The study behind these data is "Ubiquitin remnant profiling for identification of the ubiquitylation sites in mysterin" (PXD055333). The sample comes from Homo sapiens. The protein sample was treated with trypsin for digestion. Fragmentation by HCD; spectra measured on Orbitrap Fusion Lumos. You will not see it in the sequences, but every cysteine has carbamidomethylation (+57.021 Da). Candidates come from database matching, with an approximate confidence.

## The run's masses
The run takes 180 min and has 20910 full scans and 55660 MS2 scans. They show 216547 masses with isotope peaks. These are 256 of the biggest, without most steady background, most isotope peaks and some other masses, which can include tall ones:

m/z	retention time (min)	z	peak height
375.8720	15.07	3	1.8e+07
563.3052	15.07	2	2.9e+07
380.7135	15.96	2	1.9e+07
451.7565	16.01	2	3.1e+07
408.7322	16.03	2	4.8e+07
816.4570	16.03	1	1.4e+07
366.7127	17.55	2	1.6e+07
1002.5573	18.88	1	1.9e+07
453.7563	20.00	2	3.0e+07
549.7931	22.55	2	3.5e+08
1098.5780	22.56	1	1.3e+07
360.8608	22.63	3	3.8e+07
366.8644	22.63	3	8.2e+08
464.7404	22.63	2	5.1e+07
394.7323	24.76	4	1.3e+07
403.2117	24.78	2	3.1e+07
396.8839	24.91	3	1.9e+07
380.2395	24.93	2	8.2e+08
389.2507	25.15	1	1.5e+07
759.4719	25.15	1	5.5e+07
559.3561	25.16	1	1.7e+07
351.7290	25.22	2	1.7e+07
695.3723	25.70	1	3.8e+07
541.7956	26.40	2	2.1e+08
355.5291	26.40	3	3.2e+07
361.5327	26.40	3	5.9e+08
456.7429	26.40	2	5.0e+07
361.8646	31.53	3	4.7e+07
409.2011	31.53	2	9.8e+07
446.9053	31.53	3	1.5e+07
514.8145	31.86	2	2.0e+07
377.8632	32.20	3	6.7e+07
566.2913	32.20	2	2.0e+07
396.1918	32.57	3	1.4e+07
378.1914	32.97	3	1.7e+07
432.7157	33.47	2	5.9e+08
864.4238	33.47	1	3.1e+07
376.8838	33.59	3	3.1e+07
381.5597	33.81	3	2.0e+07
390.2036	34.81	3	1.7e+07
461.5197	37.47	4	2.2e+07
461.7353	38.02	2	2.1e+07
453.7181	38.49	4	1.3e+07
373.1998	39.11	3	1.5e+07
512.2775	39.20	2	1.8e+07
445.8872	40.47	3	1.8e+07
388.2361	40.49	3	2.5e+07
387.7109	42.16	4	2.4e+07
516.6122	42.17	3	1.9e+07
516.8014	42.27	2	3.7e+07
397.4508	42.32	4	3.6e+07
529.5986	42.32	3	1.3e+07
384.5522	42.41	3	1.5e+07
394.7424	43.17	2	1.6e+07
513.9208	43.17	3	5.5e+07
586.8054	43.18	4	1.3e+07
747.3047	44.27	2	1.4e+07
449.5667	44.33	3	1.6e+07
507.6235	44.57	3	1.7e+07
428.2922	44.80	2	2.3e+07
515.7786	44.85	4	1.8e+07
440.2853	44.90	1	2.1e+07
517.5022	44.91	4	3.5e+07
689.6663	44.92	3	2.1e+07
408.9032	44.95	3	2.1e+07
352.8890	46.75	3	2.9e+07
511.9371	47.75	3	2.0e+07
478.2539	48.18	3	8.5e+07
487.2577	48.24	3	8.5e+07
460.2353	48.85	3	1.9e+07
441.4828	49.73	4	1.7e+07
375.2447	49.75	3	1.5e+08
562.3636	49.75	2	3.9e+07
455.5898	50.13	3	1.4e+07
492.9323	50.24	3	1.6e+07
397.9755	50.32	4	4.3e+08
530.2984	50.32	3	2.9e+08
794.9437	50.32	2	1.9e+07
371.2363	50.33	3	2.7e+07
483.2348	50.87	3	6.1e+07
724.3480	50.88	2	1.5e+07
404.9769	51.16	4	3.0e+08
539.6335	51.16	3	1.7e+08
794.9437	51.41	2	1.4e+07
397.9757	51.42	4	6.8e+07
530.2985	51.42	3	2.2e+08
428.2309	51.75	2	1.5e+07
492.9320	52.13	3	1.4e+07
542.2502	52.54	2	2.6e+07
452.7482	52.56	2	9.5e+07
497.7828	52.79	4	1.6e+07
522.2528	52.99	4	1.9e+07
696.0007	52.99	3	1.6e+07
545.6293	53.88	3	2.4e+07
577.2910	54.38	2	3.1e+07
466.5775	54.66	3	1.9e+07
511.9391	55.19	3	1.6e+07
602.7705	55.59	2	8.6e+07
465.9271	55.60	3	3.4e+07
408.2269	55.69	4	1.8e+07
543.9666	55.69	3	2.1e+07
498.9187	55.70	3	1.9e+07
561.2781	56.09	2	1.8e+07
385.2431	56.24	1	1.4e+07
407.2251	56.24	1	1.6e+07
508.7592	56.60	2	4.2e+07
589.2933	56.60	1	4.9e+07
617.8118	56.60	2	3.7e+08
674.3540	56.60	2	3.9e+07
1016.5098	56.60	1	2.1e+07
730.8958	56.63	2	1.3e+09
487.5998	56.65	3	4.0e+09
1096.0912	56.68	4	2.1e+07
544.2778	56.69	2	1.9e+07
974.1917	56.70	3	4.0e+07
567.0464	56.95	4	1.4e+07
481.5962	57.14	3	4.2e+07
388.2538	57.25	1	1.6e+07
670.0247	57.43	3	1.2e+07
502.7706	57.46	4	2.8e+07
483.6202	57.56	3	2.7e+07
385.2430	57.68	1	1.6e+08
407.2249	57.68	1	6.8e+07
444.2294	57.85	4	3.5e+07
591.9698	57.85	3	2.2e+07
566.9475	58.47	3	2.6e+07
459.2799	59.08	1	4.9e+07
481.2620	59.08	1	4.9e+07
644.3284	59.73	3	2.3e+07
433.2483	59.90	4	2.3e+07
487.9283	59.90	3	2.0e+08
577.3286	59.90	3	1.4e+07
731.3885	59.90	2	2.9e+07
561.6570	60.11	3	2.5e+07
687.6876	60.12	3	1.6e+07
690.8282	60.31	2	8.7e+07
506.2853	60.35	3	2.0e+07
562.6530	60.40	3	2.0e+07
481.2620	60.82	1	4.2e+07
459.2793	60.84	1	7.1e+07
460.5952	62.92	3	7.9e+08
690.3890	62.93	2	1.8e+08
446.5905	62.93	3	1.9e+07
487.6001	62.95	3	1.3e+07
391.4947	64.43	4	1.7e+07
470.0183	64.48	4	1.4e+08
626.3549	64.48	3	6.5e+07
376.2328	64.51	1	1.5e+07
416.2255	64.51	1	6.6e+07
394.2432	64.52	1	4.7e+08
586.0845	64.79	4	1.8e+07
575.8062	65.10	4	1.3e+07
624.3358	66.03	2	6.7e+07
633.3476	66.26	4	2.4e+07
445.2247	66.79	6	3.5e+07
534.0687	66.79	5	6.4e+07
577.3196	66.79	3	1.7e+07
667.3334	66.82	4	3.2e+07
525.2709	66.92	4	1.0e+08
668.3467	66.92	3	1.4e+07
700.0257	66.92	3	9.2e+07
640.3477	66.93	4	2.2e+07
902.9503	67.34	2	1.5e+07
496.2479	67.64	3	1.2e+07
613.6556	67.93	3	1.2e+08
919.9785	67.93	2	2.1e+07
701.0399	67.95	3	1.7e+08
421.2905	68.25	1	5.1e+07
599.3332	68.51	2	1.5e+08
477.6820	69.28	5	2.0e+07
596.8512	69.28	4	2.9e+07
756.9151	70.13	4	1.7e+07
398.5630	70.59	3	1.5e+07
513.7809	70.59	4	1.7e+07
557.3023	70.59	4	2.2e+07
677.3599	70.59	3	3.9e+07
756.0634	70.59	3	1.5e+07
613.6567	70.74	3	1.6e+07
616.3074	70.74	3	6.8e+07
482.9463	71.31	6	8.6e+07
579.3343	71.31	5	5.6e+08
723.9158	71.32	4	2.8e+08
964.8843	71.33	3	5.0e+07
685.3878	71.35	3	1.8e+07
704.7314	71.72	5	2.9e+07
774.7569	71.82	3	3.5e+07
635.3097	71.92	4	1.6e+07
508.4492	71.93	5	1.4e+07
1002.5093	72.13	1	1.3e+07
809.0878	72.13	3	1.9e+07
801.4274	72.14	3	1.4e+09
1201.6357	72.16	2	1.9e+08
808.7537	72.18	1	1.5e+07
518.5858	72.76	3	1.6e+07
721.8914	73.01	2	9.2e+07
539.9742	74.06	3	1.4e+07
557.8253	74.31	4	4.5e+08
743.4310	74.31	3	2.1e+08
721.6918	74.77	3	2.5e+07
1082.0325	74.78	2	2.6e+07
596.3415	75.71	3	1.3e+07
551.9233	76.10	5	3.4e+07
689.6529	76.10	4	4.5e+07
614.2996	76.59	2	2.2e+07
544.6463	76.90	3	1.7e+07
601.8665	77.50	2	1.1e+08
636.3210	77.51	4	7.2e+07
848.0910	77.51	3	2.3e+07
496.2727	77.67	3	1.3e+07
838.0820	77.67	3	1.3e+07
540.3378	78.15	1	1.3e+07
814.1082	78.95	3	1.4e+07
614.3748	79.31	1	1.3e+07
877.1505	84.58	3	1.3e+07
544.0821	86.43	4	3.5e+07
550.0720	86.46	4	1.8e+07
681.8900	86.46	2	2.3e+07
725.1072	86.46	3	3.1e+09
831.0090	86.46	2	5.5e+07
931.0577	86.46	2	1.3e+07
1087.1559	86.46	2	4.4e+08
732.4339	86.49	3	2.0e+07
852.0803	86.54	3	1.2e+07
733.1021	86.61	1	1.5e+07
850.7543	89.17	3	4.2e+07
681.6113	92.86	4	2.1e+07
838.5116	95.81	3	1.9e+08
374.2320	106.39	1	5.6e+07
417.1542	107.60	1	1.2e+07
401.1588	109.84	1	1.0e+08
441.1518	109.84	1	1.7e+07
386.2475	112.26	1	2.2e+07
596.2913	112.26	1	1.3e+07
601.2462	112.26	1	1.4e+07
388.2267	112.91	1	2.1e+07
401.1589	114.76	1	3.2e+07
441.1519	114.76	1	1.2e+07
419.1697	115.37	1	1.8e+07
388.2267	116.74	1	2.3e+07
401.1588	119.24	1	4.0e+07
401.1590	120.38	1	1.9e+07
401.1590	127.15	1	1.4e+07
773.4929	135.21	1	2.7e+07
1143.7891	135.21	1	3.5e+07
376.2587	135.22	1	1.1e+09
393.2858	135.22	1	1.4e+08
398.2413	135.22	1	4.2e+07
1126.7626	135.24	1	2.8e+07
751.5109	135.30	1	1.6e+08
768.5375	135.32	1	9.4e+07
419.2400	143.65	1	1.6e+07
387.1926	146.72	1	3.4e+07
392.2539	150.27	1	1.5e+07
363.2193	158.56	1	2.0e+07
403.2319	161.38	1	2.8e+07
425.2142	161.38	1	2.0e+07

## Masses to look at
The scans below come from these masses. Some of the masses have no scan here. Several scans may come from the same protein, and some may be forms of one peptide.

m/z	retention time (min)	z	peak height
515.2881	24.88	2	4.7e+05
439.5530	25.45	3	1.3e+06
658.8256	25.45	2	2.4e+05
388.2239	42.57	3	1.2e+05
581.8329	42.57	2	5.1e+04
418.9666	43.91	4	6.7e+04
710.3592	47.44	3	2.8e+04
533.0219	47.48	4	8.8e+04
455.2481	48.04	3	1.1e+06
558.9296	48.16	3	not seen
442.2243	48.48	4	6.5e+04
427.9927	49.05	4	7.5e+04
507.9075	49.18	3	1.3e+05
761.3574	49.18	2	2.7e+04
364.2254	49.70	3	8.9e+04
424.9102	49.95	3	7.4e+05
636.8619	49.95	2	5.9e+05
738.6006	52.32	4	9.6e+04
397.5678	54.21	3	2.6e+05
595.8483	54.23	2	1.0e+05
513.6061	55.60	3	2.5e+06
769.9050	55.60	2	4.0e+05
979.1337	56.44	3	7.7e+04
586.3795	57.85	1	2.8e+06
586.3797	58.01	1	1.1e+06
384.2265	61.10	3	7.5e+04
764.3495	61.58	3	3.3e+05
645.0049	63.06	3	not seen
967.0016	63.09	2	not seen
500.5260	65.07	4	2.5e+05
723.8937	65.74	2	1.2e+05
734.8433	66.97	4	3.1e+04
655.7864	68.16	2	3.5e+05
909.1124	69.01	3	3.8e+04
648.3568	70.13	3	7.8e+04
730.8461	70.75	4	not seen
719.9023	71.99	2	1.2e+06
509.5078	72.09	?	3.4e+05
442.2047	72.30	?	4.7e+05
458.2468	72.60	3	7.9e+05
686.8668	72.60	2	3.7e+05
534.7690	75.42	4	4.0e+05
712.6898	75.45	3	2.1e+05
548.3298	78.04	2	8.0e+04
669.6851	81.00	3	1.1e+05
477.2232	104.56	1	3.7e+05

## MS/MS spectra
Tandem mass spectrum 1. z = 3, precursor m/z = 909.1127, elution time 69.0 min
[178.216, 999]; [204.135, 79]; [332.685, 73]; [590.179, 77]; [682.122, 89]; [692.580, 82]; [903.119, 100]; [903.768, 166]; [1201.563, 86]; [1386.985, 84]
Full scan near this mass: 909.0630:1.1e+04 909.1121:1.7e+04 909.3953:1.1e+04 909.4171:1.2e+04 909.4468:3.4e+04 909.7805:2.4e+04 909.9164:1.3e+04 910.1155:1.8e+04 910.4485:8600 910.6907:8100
Fragment annotation: y2 at 204.135; y10 at 1201.563; precursor-H2O+++ at 903.119
Assignment: QVVEAEK[GG]VVESPDFSKDEDYLGK [tentative, 45%]; or QVVEAEKVVESPDFSK[GG]DEDYLGK [speculative, 15%]
Localization is not certain.

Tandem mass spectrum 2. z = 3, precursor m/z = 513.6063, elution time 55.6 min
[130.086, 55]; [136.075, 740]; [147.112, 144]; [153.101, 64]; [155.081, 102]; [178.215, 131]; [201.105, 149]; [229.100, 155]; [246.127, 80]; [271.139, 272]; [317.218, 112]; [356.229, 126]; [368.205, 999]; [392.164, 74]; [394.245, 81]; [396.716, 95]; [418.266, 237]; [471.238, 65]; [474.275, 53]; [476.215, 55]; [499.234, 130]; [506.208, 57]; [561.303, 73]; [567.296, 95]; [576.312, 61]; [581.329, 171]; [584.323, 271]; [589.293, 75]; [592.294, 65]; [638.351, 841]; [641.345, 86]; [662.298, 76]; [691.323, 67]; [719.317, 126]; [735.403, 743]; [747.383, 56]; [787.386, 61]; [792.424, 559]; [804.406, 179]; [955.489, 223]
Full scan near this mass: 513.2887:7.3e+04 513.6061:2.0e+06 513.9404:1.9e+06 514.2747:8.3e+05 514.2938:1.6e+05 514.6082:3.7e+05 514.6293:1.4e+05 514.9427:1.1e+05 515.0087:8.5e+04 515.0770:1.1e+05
Fragment annotation: y1 at 147.112; y3 at 317.218; y4 at 418.266; y5 at 581.329; y6 at 638.351; y7 at 735.403; y7++ at 368.205; y8 at 792.424; y8++ at 396.716; y9 at 955.489; y11++ at 592.294; b2 at 356.229; b4 at 584.323; b5 at 747.383; b6 at 804.406; y1-NH3 at 130.086; b4-NH3 at 567.296; b6-NH3 at 787.386; int. GP at 155.081; int. PM-CO at 201.105; int. PM at 229.100; int. PMY at 392.164; int. K[GG]PM at 471.238; int. PGYTG at 476.215; int. PGYTGL at 589.293; Y immonium at 136.075
Assignment: LK[GG]PMYGPGYTGLK [firm, 99%]

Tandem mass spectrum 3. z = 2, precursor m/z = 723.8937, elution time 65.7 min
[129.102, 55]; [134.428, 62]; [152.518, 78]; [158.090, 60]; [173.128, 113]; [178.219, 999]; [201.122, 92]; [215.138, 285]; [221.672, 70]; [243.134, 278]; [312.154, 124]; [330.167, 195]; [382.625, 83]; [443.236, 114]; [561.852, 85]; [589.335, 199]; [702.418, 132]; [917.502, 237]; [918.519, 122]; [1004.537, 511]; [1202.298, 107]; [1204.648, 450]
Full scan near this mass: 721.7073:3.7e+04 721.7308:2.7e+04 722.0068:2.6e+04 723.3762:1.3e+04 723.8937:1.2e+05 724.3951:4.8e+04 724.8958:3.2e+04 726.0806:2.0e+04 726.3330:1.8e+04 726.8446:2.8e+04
Fragment annotation: y5 at 589.335; y6 at 702.418; y8 at 917.502; y9 at 1004.537; y11 at 1204.648; b2 at 243.134; b3 at 330.167; y1-H2O at 129.102; b3-H2O at 312.154; a2 at 215.138; int. SL-CO at 173.128; int. SL at 201.122
Assignment: IESLSSQLSNLQK [firm, 99%]

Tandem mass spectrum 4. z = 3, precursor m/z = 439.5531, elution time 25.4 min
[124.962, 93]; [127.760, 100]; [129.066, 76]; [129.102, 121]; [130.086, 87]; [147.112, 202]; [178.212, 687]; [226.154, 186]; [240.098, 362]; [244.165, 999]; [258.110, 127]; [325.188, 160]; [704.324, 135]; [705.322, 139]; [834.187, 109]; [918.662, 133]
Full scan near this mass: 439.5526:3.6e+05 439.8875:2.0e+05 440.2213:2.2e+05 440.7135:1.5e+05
Fragment annotation: y1 at 147.112; y2 at 244.165; y7 at 704.324; b2 at 258.110; y1-H2O at 129.102; y1-NH3 at 130.086; y2-H2O at 226.154; b2-H2O at 240.098
Assignment: EQIK[GG]SSGNDPK [good, 90%]

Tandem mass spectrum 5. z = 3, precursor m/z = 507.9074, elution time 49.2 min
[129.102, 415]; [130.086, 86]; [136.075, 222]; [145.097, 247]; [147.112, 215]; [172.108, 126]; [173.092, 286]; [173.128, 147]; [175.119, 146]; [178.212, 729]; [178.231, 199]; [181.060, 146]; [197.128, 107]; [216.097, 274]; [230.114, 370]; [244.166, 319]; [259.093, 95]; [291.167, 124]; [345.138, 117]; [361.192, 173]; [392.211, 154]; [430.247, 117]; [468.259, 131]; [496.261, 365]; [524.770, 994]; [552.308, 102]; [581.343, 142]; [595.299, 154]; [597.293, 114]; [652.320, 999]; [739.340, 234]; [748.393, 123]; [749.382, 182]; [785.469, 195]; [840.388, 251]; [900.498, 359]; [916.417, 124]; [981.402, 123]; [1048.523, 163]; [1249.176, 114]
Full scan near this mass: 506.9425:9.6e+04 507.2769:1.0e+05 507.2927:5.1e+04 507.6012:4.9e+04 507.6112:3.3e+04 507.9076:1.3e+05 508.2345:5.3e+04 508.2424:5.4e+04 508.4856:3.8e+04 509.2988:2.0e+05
Fragment annotation: y1 at 175.119; y4 at 595.299; y5 at 652.320; y8 at 1048.523; y8++ at 524.770; b2 at 216.097; b3 at 345.138
Assignment: SQEEPGK[GG]GSFWR [firm, 99%]

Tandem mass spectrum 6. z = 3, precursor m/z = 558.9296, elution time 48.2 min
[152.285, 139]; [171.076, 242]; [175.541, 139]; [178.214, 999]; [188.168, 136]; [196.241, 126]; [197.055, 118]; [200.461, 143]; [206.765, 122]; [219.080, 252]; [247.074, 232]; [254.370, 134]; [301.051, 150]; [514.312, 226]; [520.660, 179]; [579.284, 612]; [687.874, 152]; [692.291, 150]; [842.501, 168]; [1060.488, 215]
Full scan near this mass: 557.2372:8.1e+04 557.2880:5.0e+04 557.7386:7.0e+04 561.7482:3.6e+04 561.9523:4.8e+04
Fragment annotation: y3 at 514.312; y8 at 1060.488; y9++ at 579.284; b2 at 247.074; a2 at 219.080
Assignment: DMASLPSESNEPK[GG]R [good, 90%]

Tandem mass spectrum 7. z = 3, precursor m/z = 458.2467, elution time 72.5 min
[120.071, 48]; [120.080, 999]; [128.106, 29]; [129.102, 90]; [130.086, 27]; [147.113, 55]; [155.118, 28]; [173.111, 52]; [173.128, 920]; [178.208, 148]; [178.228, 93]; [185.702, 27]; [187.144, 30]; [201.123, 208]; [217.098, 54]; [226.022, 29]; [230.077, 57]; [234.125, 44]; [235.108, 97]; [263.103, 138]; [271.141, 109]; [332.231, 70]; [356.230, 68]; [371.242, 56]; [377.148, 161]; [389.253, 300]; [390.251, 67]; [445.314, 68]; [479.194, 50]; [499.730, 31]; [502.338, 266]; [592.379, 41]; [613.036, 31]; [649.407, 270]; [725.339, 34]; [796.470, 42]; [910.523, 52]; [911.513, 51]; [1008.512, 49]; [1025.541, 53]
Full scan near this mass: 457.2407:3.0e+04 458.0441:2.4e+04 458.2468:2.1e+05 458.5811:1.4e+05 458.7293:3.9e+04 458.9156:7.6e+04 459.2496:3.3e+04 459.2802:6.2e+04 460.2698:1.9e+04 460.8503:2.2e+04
Fragment annotation: y1 at 147.113; y2 at 389.253; y3 at 502.338; y4 at 649.407; y5 at 796.470; y6 at 910.523; y7 at 1025.541; b2 at 201.123; y1-H2O at 129.102; y1-NH3 at 130.086; y2-H2O at 371.242; y7-NH3 at 1008.512; a2 at 173.128; int. DN at 230.077; int. FD-CO at 235.108; int. FD at 263.103; int. IK[GG] at 356.230; int. FDN at 377.148; F immonium at 120.080
Assignment: TVFDNFFIK[GG]K [firm, 99%]

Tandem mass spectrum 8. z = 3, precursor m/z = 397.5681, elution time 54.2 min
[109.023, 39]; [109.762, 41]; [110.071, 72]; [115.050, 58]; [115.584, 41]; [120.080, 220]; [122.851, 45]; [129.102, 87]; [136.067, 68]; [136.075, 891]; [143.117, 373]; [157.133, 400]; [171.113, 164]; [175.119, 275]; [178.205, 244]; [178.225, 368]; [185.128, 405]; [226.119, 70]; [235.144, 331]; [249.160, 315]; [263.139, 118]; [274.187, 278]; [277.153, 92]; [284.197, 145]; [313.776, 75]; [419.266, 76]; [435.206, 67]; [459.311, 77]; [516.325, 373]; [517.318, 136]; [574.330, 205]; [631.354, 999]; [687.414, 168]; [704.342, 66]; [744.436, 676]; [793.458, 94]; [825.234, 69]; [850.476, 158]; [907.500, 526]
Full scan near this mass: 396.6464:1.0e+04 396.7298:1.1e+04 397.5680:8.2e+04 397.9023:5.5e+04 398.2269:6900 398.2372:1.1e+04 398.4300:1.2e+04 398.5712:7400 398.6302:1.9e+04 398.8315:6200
Fragment annotation: y1 at 175.119; y2 at 274.187; y3 at 516.325; y4 at 631.354; y5 at 744.436; y6 at 907.500; b2 at 185.128; b3 at 284.197; a2 at 157.133; int. AV-CO at 143.117; int. AV at 171.113; int. VY-CO at 235.144; int. YI-CO at 249.160; int. VY at 263.139; int. YI at 277.153; Y immonium at 136.075
Assignment: LAVYIDK[GG]VR [firm, 99%]

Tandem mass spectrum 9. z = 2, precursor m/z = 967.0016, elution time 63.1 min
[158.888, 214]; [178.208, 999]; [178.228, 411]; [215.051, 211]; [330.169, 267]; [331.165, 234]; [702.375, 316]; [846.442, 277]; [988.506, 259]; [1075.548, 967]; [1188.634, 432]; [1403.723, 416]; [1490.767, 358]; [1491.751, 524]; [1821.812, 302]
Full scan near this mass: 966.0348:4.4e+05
Relative to scan 3, the neutral mass is about 486.22 Da heavier. Recurring here: scan 3's b3. Shifted by that mass: scan 3's y5 to 1075.548 (y8 here), y6 to 1188.634 (y9 here), y8 to 1403.723 (y11 here), y9 to 1490.767 (y12 here).
Fragment annotation: y7 at 988.506; y8 at 1075.548; y9 at 1188.634; y11 at 1403.723; y11++ at 702.375; y12 at 1490.767; b3 at 330.169
Assignment: IESLSSQLSNLQK[GG]ESR [good, 90%]

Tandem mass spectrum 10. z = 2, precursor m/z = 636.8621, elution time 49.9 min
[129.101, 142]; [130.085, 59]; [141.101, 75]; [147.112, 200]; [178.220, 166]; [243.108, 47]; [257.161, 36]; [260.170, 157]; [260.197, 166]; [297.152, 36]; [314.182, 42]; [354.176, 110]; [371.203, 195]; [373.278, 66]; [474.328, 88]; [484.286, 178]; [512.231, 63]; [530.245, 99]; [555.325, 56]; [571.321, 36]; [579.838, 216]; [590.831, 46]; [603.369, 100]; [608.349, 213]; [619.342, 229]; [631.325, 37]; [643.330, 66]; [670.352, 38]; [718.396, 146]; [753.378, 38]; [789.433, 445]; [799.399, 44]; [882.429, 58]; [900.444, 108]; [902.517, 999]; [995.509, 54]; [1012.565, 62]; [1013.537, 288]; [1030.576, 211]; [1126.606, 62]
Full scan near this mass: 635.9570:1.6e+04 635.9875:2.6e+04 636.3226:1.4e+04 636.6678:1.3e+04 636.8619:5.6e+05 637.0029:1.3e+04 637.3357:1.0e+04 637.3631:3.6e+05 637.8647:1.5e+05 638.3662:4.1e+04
Fragment annotation: y1 at 147.112; y2 at 260.197; y3 at 373.278; y4 at 474.328; y5 at 603.369; y6 at 718.396; y7 at 789.433; y8 at 902.517; y9 at 1030.576; b2 at 371.203; b3 at 484.286; b4 at 555.325; b5 at 670.352; b6 at 799.399; b7 at 900.444; b9 at 1126.606; y1-H2O at 129.101; y1-NH3 at 130.085; y9-H2O at 1012.565; b2-NH3 at 354.176; b7-H2O at 882.429; b8-H2O at 995.509
Assignment: K[GG]QLADETLLK [firm, 99%]

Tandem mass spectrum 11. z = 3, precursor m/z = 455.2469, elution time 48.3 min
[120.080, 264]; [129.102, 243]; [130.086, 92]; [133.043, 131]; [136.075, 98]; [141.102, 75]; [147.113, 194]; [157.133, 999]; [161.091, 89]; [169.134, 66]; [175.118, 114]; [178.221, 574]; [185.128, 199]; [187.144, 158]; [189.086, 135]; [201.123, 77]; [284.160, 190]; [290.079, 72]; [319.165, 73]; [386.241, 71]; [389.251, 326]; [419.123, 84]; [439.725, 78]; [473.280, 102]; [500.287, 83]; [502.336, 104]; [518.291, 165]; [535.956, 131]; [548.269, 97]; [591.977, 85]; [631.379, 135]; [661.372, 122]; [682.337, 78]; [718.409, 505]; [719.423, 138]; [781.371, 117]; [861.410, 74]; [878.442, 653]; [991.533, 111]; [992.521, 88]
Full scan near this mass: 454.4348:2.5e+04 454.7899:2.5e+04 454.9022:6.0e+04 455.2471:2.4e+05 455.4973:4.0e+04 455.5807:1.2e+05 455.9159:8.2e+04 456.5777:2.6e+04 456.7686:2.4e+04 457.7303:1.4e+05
Fragment annotation: y1 at 147.113; y2 at 389.251; y3 at 518.291; y4 at 631.379; y5 at 718.409; y6 at 878.442; y6++ at 439.725; y7 at 991.533; b2 at 185.128; y1-H2O at 129.102; y1-NH3 at 130.086; y3-H2O at 500.287; y6-NH3 at 861.410; a2 at 157.133; int. ST-CO at 161.091; int. ST at 189.086; int. IS at 201.123; C(cam) immonium at 133.043
Assignment: AISTICSLEK[GG]K [firm, 99%]

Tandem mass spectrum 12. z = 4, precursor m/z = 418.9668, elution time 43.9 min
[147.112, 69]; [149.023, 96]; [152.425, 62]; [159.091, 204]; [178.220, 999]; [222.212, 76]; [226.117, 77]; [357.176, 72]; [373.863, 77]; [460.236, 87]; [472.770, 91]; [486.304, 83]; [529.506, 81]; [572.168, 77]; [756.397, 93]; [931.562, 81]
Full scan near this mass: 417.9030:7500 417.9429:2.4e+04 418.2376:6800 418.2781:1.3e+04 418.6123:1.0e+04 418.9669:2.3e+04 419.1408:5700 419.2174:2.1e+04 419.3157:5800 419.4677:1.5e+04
Fragment annotation: y1 at 147.112; y5 at 756.397; y6++ at 460.236; W immonium at 159.091
Assignment: TPQQLWYTHEK[GG]K [fair, 65%]

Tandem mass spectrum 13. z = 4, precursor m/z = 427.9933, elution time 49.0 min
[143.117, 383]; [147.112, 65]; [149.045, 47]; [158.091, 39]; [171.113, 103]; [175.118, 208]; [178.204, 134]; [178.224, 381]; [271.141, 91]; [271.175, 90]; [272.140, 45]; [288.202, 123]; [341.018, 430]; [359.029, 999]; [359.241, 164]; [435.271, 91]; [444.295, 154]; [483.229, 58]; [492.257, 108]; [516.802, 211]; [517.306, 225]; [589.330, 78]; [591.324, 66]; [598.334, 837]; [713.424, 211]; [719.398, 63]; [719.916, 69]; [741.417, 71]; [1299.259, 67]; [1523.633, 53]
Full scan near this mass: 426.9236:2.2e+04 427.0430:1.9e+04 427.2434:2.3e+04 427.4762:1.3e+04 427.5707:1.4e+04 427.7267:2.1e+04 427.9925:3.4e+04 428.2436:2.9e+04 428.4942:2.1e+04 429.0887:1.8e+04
Fragment annotation: none
Assignment: unidentified

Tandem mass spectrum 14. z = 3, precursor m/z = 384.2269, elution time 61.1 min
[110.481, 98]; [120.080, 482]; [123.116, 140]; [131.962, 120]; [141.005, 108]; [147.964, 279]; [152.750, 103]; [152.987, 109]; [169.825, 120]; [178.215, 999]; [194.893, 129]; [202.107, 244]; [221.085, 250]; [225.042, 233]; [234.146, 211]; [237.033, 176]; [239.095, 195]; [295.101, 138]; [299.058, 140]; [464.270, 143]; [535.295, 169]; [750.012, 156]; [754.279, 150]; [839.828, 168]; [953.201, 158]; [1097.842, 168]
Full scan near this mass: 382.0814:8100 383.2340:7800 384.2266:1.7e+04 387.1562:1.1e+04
Fragment annotation: y2 at 234.146; y5 at 535.295; F immonium at 120.080
Assignment: K[GG]LFIGMISK [good, 90%]

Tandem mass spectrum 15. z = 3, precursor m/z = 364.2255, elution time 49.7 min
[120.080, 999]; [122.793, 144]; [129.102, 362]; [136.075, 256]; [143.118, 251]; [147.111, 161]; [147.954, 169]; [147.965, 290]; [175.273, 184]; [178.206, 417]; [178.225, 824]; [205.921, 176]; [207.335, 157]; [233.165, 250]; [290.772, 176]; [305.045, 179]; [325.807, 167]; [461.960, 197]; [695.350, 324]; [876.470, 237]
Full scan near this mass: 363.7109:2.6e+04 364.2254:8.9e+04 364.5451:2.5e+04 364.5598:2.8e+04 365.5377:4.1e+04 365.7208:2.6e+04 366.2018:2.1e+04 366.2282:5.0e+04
Fragment annotation: none
Assignment: unidentified

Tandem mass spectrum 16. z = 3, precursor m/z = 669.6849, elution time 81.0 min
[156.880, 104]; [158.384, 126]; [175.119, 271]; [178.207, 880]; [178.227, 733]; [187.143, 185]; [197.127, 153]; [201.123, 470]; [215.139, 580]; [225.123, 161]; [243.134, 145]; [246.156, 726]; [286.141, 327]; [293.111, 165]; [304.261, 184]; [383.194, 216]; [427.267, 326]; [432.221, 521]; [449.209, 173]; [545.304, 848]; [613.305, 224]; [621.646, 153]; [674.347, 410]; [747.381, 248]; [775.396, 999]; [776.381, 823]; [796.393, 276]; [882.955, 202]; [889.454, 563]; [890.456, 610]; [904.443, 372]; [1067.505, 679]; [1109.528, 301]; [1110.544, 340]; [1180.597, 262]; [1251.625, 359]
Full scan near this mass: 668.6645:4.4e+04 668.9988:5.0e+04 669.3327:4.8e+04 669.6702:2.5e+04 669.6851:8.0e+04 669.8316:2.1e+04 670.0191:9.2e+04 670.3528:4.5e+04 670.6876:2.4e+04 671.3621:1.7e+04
Fragment annotation: y1 at 175.119; y2 at 246.156; y4 at 432.221; y5 at 545.304; y6 at 674.347; y7 at 775.396; y8 at 904.443; y9 at 1067.505; y10 at 1180.597; y11 at 1251.625; y12++ at 747.381; y15++ at 882.955; b2 at 243.134; b2-H2O at 225.123; b4-H2O at 383.194; a2 at 215.139; int. YE at 293.111; int. LK[GG]A at 427.267
Assignment: ELTGLK[GG]ALYETELADAR [firm, 99%]

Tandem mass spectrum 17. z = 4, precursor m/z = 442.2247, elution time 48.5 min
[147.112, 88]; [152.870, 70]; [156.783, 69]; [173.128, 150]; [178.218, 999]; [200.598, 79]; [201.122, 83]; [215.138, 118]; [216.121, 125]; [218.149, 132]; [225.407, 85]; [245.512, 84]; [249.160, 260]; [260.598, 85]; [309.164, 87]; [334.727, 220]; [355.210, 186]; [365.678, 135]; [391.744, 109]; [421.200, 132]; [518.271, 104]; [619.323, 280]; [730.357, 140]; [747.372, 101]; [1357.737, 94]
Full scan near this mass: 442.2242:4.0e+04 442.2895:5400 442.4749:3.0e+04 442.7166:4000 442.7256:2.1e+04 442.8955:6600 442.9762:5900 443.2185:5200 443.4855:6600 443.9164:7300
Fragment annotation: y1 at 147.112; y2 at 218.149; y3 at 355.210; y4 at 518.271; y5 at 619.323; y6 at 747.372; y2-NH3 at 201.122; y6-NH3 at 730.357; y6-NH3++ at 365.678; a2 at 249.160
Assignment: LYK[GG]EELEQTYHAK [firm, 99%]

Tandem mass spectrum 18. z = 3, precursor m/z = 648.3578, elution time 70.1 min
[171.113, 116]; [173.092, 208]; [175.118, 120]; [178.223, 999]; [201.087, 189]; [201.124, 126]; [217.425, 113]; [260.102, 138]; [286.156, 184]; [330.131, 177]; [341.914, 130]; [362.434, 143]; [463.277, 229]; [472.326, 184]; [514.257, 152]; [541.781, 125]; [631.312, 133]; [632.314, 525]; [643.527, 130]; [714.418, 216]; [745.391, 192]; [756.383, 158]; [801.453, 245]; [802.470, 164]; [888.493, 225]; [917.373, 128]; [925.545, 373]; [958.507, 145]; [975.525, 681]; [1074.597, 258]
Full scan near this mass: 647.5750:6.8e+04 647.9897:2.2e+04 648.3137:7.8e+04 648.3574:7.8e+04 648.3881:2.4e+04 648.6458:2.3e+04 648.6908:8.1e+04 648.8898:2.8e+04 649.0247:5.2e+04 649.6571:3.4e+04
Fragment annotation: y1 at 175.118; y4 at 472.326; y6 at 714.418; y7 at 801.453; y8 at 888.493; y9 at 975.525; y10 at 1074.597; b2 at 201.087; b3 at 330.131; b6 at 756.383; y9-NH3 at 958.507; a2 at 173.092
Assignment: AEELK[GG]AIVSSSNQALLR [firm, 99%]

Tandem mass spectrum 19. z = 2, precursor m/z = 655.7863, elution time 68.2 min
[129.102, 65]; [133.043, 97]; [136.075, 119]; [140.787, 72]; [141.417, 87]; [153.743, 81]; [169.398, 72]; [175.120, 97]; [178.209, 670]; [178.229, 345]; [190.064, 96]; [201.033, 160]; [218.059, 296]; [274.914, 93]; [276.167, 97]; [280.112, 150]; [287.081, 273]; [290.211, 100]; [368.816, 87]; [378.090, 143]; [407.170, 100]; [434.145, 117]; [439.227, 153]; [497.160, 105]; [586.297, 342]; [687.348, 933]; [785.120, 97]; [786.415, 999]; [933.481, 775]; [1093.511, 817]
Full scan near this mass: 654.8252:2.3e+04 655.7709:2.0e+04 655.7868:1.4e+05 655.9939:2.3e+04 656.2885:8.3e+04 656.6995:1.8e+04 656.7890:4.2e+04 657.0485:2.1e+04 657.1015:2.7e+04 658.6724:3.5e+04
Fragment annotation: y1 at 175.120; y2 at 276.167; y3 at 439.227; y4 at 586.297; y5 at 687.348; y6 at 786.415; y7 at 933.481; y8 at 1093.511; b2 at 218.059; b3 at 378.090; a2 at 190.064; C(cam) immonium at 133.043; Y immonium at 136.075
Assignment: GCCFVTFYTR [firm, 99%]

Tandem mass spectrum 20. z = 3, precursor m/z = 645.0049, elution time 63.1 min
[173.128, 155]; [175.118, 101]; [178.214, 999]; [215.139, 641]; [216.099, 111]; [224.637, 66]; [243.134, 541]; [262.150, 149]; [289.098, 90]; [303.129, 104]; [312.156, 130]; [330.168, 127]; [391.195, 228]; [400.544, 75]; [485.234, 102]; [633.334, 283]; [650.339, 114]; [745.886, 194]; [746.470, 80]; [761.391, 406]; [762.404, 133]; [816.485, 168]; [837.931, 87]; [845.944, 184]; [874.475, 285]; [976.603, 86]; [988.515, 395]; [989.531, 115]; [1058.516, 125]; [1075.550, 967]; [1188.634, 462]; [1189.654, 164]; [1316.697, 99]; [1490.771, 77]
Same neutral mass as scan 9, at another charge and at about the same time. Recurring here: that scan's b3, y7, y8, y9 and y12.
Fragment annotation: y1 at 175.118; y2 at 262.150; y3 at 391.195; y4 at 633.334; y5 at 761.391; y6 at 874.475; y7 at 988.515; y8 at 1075.550; y9 at 1188.634; y10 at 1316.697; y12 at 1490.771; y12++ at 745.886; y14++ at 845.944; b2 at 243.134; b3 at 330.168; y8-NH3 at 1058.516; y10-NH3++ at 650.339; b3-H2O at 312.156; a2 at 215.139; int. SQ at 216.099; int. SSQ at 303.129
Assignment: IESLSSQLSNLQK[GG]ESR [firm, 99%]

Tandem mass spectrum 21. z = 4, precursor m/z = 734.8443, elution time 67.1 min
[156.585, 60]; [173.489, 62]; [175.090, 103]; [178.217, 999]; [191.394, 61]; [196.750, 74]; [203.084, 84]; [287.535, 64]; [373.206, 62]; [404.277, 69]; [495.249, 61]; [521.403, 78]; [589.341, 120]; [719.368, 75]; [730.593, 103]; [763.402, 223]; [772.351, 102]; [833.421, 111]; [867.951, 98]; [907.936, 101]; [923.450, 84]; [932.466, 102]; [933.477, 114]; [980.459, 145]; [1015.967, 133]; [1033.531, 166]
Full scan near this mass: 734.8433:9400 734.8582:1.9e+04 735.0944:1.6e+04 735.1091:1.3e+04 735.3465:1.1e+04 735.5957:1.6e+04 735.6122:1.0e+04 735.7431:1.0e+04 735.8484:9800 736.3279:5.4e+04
Fragment annotation: y5 at 589.341; y7 at 763.402; y8 at 923.450; y9 at 980.459; b2 at 203.084; y7-H2O++ at 373.206; a2 at 175.090; precursor-NH3++++ at 730.593
Assignment: AMAQTAIK[GG]AMHQAQTMEGCSSPM[Oxidation]VVK [tentative, 60%]

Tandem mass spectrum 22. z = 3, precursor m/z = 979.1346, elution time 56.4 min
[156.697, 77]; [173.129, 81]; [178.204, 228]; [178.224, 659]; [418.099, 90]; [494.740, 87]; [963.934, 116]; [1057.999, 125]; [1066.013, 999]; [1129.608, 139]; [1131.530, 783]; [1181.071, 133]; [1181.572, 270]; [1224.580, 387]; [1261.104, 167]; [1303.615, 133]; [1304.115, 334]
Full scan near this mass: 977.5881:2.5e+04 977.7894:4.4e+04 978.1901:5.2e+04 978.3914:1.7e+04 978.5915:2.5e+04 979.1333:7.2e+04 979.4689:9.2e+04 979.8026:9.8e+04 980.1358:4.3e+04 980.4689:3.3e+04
Fragment annotation: y18++ at 1066.013; y19++ at 1131.530; y20++ at 1181.071; y21++ at 1224.580; y23++ at 1303.615; a2 at 173.129; y20++ 13C at 1181.572; y23++ 13C at 1304.115
Assignment: VTESASVMPSQDVSGSEDTFPNK[GG]RPR [tentative, 60%]

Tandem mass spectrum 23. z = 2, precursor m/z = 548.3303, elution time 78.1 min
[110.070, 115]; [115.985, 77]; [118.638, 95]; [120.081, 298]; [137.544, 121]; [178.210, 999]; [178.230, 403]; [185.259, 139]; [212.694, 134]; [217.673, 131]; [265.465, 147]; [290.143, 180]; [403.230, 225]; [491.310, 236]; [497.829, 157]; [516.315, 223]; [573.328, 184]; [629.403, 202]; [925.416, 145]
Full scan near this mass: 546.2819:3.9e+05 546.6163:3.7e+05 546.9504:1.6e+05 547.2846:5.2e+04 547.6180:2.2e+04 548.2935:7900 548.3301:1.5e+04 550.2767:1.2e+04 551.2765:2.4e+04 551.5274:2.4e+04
Fragment annotation: y2 at 290.143; y3 at 403.230; y4 at 516.315; y5 at 629.403
Assignment: [Gln->pyro-Glu]-QLK[GG]LLLDR [firm, 99%]

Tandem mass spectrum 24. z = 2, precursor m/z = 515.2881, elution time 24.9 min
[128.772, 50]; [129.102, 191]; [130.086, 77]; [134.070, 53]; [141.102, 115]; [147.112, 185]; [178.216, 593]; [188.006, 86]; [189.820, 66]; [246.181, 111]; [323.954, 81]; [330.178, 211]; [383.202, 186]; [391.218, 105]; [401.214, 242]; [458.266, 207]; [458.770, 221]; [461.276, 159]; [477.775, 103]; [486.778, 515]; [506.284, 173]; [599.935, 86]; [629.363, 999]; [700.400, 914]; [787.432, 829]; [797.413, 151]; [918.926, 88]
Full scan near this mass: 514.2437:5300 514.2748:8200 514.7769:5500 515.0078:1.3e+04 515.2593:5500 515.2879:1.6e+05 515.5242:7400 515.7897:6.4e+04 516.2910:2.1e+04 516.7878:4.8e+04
Fragment annotation: y1 at 147.112; y2 at 246.181; y5 at 461.276; y7 at 629.363; y8 at 700.400; y9 at 787.432; b2 at 330.178; b3 at 401.214; y1-H2O at 129.102; y1-NH3 at 130.086; b3-H2O at 383.202; precursor-H2O++ at 506.284
Assignment: K[GG]SAPATGGVK [firm, 99%]

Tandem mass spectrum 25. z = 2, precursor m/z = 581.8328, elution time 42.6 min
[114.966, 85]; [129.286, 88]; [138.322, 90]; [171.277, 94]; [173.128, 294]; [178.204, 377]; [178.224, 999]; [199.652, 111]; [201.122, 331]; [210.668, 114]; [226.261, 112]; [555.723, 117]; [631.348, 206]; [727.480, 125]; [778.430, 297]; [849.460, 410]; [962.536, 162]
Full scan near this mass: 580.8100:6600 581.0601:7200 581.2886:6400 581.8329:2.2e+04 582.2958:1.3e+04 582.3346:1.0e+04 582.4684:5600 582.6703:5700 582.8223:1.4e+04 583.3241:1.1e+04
Fragment annotation: y5 at 631.348; y7 at 849.460; y8 at 962.536; b2 at 201.122; a2 at 173.128
Assignment: TVIAFRAQEK [good, 90%]

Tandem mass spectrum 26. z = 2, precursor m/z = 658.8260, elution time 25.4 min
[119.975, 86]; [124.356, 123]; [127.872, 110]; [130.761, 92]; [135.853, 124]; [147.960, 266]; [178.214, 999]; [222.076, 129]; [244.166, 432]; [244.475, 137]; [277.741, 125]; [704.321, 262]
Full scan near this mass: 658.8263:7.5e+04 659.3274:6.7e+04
Fragment annotation: y2 at 244.166; y7 at 704.321
Assignment: EQIK[GG]SSGNDPK [tentative, 60%]

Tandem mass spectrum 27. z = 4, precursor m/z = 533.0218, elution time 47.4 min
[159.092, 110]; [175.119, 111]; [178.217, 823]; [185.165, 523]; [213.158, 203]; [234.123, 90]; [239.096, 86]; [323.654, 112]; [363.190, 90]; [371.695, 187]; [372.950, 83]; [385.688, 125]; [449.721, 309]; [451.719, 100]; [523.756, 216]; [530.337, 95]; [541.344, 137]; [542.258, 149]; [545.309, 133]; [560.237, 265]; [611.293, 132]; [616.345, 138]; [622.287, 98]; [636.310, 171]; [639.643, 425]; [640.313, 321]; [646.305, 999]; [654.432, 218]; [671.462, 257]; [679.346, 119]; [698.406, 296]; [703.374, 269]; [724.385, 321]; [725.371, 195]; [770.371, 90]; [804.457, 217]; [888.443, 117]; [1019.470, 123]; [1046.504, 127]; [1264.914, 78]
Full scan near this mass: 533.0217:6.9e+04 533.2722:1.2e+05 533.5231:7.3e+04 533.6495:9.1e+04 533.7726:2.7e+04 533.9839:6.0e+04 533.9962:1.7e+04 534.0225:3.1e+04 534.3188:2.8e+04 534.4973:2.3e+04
Fragment annotation: y3 at 363.190; y6 at 646.305; y6++ at 323.654; y7 at 888.443; y8 at 1019.470; y11++ at 679.346; y16+++ at 639.643; b2 at 213.158; a2 at 185.165; int. PGMHH at 560.237
Assignment: VLPGMHHPIQMK[GG]PADSEK [good, 90%]

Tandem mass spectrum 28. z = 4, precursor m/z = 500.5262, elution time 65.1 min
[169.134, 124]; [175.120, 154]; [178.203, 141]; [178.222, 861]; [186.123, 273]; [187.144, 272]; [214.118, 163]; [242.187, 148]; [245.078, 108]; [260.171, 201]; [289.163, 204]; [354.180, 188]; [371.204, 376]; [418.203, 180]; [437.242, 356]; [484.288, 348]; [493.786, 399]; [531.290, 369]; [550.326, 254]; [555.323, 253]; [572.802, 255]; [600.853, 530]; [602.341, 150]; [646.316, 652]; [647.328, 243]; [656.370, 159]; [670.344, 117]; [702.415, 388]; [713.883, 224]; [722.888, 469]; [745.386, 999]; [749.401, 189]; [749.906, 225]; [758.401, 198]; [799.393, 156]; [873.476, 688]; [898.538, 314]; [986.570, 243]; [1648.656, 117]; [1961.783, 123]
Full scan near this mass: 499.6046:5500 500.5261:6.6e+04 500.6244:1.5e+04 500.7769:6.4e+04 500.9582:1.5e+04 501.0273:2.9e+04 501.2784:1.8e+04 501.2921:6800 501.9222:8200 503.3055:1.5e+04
Compared with scan 10, this peptide measures about 726.37 Da heavier. Recurring here: scan 10's b2, b3, b4, b5 and b6. Moved by the same mass: that scan's y1 to 873.476 (y7 here), y2 to 986.570 (y8 here).
Fragment annotation: y1 at 175.120; y2 at 289.163; y3 at 418.203; y4 at 531.290; y5 at 646.316; y6 at 745.386; y7 at 873.476; y7++ at 437.242; y8 at 986.570; y8++ at 493.786; y9++ at 550.326; y10++ at 600.853; y12++ at 722.888; y13++ at 758.401; b2 at 371.204; b3 at 484.288; b4 at 555.323; b5 at 670.344; b6 at 799.393; y11-H2O++ at 656.370; y12-H2O++ at 713.883; y13-H2O++ at 749.401; b2-NH3 at 354.180; int. LK at 242.187; int. DE at 245.078; y13-H2O++ 13C at 749.906
Assignment: K[GG]QLADETLLKVDLENR [firm, 99%]

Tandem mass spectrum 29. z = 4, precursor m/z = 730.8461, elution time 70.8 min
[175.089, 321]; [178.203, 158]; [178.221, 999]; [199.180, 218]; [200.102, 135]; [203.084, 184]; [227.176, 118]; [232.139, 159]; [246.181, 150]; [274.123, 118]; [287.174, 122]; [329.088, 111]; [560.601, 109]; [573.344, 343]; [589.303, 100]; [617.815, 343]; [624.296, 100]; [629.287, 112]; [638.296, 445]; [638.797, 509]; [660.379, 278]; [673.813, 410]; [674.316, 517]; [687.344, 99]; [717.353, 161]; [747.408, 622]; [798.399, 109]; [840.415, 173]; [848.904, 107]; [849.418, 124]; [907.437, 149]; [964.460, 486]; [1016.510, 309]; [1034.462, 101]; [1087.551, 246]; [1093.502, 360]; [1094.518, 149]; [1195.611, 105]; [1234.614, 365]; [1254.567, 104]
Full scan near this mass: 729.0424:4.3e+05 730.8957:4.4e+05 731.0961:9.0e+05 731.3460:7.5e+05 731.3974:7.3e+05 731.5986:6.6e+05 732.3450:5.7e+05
Fragment annotation: y2 at 246.181; y5 at 573.344; y5++ at 287.174; y6 at 660.379; y7 at 747.408; y8 at 907.437; y9 at 964.460; y10 at 1093.502; y22+++ at 840.415; b2 at 203.084; b3 at 274.123; b7 at 687.344; b14++ at 798.399; b15++ at 848.904; a2 at 175.089
Assignment: AMAQTAIK[GG]AMHQAQTMEGCSSPMVVK [firm, 99%]

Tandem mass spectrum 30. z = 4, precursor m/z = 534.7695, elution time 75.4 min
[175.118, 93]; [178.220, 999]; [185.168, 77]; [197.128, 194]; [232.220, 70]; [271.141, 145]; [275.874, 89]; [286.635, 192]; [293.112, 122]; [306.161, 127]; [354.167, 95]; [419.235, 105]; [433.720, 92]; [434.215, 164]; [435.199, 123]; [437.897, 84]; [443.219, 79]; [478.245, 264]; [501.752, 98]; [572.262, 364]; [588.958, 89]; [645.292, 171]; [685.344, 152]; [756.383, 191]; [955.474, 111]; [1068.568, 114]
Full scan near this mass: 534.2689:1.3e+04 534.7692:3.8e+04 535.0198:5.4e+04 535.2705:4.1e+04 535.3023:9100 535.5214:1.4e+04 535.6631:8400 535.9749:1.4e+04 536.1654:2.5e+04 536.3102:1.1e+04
Fragment annotation: y1 at 175.118; y2 at 306.161; y3 at 435.199; y4 at 572.262; y4++ at 286.635; y5 at 685.344; y6 at 756.383; y8 at 955.474; y8++ at 478.245; y9 at 1068.568; y7-H2O++ at 433.720; y7-NH3++ at 434.215; b3-NH3 at 354.167; b5-H2O at 645.292; int. AQA at 271.141; int. EY at 293.112
Assignment: QIEYEYK[GG]LAQALHEMR [firm, 99%]

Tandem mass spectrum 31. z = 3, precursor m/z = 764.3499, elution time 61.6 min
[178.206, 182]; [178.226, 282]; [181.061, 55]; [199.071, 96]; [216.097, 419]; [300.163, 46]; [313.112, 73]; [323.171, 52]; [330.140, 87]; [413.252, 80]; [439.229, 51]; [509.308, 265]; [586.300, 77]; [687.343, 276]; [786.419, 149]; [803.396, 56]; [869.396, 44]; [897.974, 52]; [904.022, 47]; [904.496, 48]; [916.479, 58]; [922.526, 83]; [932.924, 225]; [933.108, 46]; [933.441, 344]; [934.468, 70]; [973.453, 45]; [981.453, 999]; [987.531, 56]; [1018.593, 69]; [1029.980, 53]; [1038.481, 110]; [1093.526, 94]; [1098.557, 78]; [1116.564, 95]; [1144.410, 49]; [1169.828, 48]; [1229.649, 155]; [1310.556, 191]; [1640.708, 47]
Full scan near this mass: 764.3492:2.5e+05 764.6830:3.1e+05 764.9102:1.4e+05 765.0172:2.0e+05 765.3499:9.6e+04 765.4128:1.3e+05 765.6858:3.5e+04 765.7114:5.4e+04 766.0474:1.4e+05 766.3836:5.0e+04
Relative to scan 19, this peptide measures about 980.47 Da heavier. Shared peaks include scan 19's y3, y4, y5, y6 and y8.
Fragment annotation: y3 at 439.229; y4 at 586.300; y5 at 687.343; y6 at 786.419; y8 at 1093.526; y10 at 1310.556; y14++ at 932.924; y15++ at 981.453; b2 at 216.097; b3 at 330.140; b9 at 1038.481; b2-NH3 at 199.071; b3-NH3 at 313.112; int. PPQ at 323.171
Assignment: SQNPPQSK[GG]GCCFVTFYTR [firm, 99%]

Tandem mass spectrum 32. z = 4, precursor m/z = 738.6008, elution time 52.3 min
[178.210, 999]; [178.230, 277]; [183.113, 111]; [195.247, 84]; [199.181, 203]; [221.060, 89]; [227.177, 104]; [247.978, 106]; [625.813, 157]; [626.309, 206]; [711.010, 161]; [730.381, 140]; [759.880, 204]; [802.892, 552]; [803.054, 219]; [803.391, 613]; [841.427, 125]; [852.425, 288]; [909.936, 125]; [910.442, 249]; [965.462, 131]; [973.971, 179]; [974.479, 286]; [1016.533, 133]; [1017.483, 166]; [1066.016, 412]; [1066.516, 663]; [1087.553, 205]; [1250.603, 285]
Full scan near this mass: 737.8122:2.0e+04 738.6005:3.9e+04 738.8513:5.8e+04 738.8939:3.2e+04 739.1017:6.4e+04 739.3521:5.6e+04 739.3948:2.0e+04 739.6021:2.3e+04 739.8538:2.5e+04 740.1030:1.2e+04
Fragment annotation: y13++ at 802.892; y14++ at 852.425; y15++ at 909.936; y16++ at 973.971; y17++ at 1017.483; y18++ at 1066.016; y18+++ at 711.010; y16-NH3++ at 965.462; b2-H2O at 183.113; y13++ 13C at 803.391; y15++ 13C at 910.442; y16++ 13C at 974.479; y18++ 13C at 1066.516
Assignment: VTESASVM[Oxidation]PSQDVSGSEDTFPNK[GG]RPR [tentative, 60%]

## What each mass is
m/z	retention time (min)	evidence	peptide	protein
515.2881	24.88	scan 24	K[GG]SAPATGGVK	H3C15 (or a close relative)
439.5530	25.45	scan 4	EQIK[GG]SSGNDPK	SPRTN
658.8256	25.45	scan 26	EQIK[GG]SSGNDPK (uncertain)	SPRTN, if the peptide is right
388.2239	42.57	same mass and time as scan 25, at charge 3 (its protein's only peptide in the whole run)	TVIAFRAQEK	ABCB5 (rests on one peptide)
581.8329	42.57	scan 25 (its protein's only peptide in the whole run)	TVIAFRAQEK	ABCB5 (rests on one peptide)
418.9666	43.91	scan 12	TPQQLWYTHEK[GG]K (uncertain)	UBTF, if the peptide is right
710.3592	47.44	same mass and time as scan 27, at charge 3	VLPGMHHPIQMK[GG]PADSEK	CELF1
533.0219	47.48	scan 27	VLPGMHHPIQMK[GG]PADSEK	CELF1
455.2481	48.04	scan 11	AISTICSLEK[GG]K	ANAPC7
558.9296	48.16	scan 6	DMASLPSESNEPK[GG]R	SEC23IP
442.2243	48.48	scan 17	LYK[GG]EELEQTYHAK	LMNB1
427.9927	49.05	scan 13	unlabelled	-
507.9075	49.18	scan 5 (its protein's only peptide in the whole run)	SQEEPGK[GG]GSFWR	FOXK1 (or a close relative) (rests on one peptide)
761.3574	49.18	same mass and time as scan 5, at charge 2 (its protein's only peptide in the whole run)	SQEEPGK[GG]GSFWR	FOXK1 (or a close relative) (rests on one peptide)
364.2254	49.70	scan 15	unlabelled	-
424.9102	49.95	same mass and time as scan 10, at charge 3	K[GG]QLADETLLK	LMNB1
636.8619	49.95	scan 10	K[GG]QLADETLLK	LMNB1
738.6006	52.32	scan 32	VTESASVM[Oxidation]PSQDVSGSEDTFPNK[GG]RPR (uncertain)	SPRTN, if the peptide is right
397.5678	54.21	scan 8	LAVYIDK[GG]VR	LMNB1
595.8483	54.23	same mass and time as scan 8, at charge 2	LAVYIDK[GG]VR	LMNB1
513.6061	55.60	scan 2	LK[GG]PMYGPGYTGLK	USP13
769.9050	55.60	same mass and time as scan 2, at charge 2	LK[GG]PMYGPGYTGLK	USP13
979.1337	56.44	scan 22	VTESASVMPSQDVSGSEDTFPNK[GG]RPR (uncertain)	SPRTN, if the peptide is right
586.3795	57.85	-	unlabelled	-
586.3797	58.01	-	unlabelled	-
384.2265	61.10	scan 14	K[GG]LFIGMISK	CELF1
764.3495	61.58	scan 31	SQNPPQSK[GG]GCCFVTFYTR	CELF1 (or a close relative)
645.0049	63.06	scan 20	IESLSSQLSNLQK[GG]ESR	LMNB1
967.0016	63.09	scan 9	IESLSSQLSNLQK[GG]ESR	LMNB1
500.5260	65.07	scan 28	K[GG]QLADETLLKVDLENR	LMNB1
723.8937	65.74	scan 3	IESLSSQLSNLQK	LMNB1
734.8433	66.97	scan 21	AMAQTAIK[GG]AMHQAQTMEGCSSPM[Oxidation]VVK (uncertain)	CELF1, if the peptide is right
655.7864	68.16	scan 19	GCCFVTFYTR	CELF1 (or a close relative)
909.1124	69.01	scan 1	QVVEAEK[GG]VVESPDFSKDEDYLGK (only a guess)	SEC23IP, if the peptide is right
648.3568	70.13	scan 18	AEELK[GG]AIVSSSNQALLR	ULK3
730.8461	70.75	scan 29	AMAQTAIK[GG]AMHQAQTMEGCSSPMVVK	CELF1
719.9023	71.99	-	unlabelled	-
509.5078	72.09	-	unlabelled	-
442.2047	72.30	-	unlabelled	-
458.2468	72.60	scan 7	TVFDNFFIK[GG]K	SPRTN
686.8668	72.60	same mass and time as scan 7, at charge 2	TVFDNFFIK[GG]K	SPRTN
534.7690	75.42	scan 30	QIEYEYK[GG]LAQALHEMR	LMNB1
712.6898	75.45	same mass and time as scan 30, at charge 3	QIEYEYK[GG]LAQALHEMR	LMNB1
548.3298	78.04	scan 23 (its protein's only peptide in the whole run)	[Gln->pyro-Glu]-QLK[GG]LLLDR	XPOT (rests on one peptide)
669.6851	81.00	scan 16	ELTGLK[GG]ALYETELADAR	LMNB1
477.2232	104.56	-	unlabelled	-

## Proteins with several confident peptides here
- Scans 3, 8, 9, 10, 16, 17, 20, 28 and 30: 8 peptides of Lamin-B1 (LMNB1, P20700). These scans cover residues 43-51, 74-90, 182-197, 235-250, 259-271 and 300-315 of its 586 residues.
- Scans 4 and 7: 2 peptides of DNA-dependent metalloprotease SPRTN (SPRTN, Q9H040). These scans cover residues 415-435 of its 489 residues. Scans 22, 26 and 32 may belong here too.
- Scans 14, 19, 27, 29 and 31: 5 peptides of CUGBP Elav-like family member 1 (CELF1, Q92879). These scans cover residues 52-69, 84-101, 109-117 and 159-184 of its 486 residues. 2 of the peptides could also come from a close relative. Scan 21 may belong here too.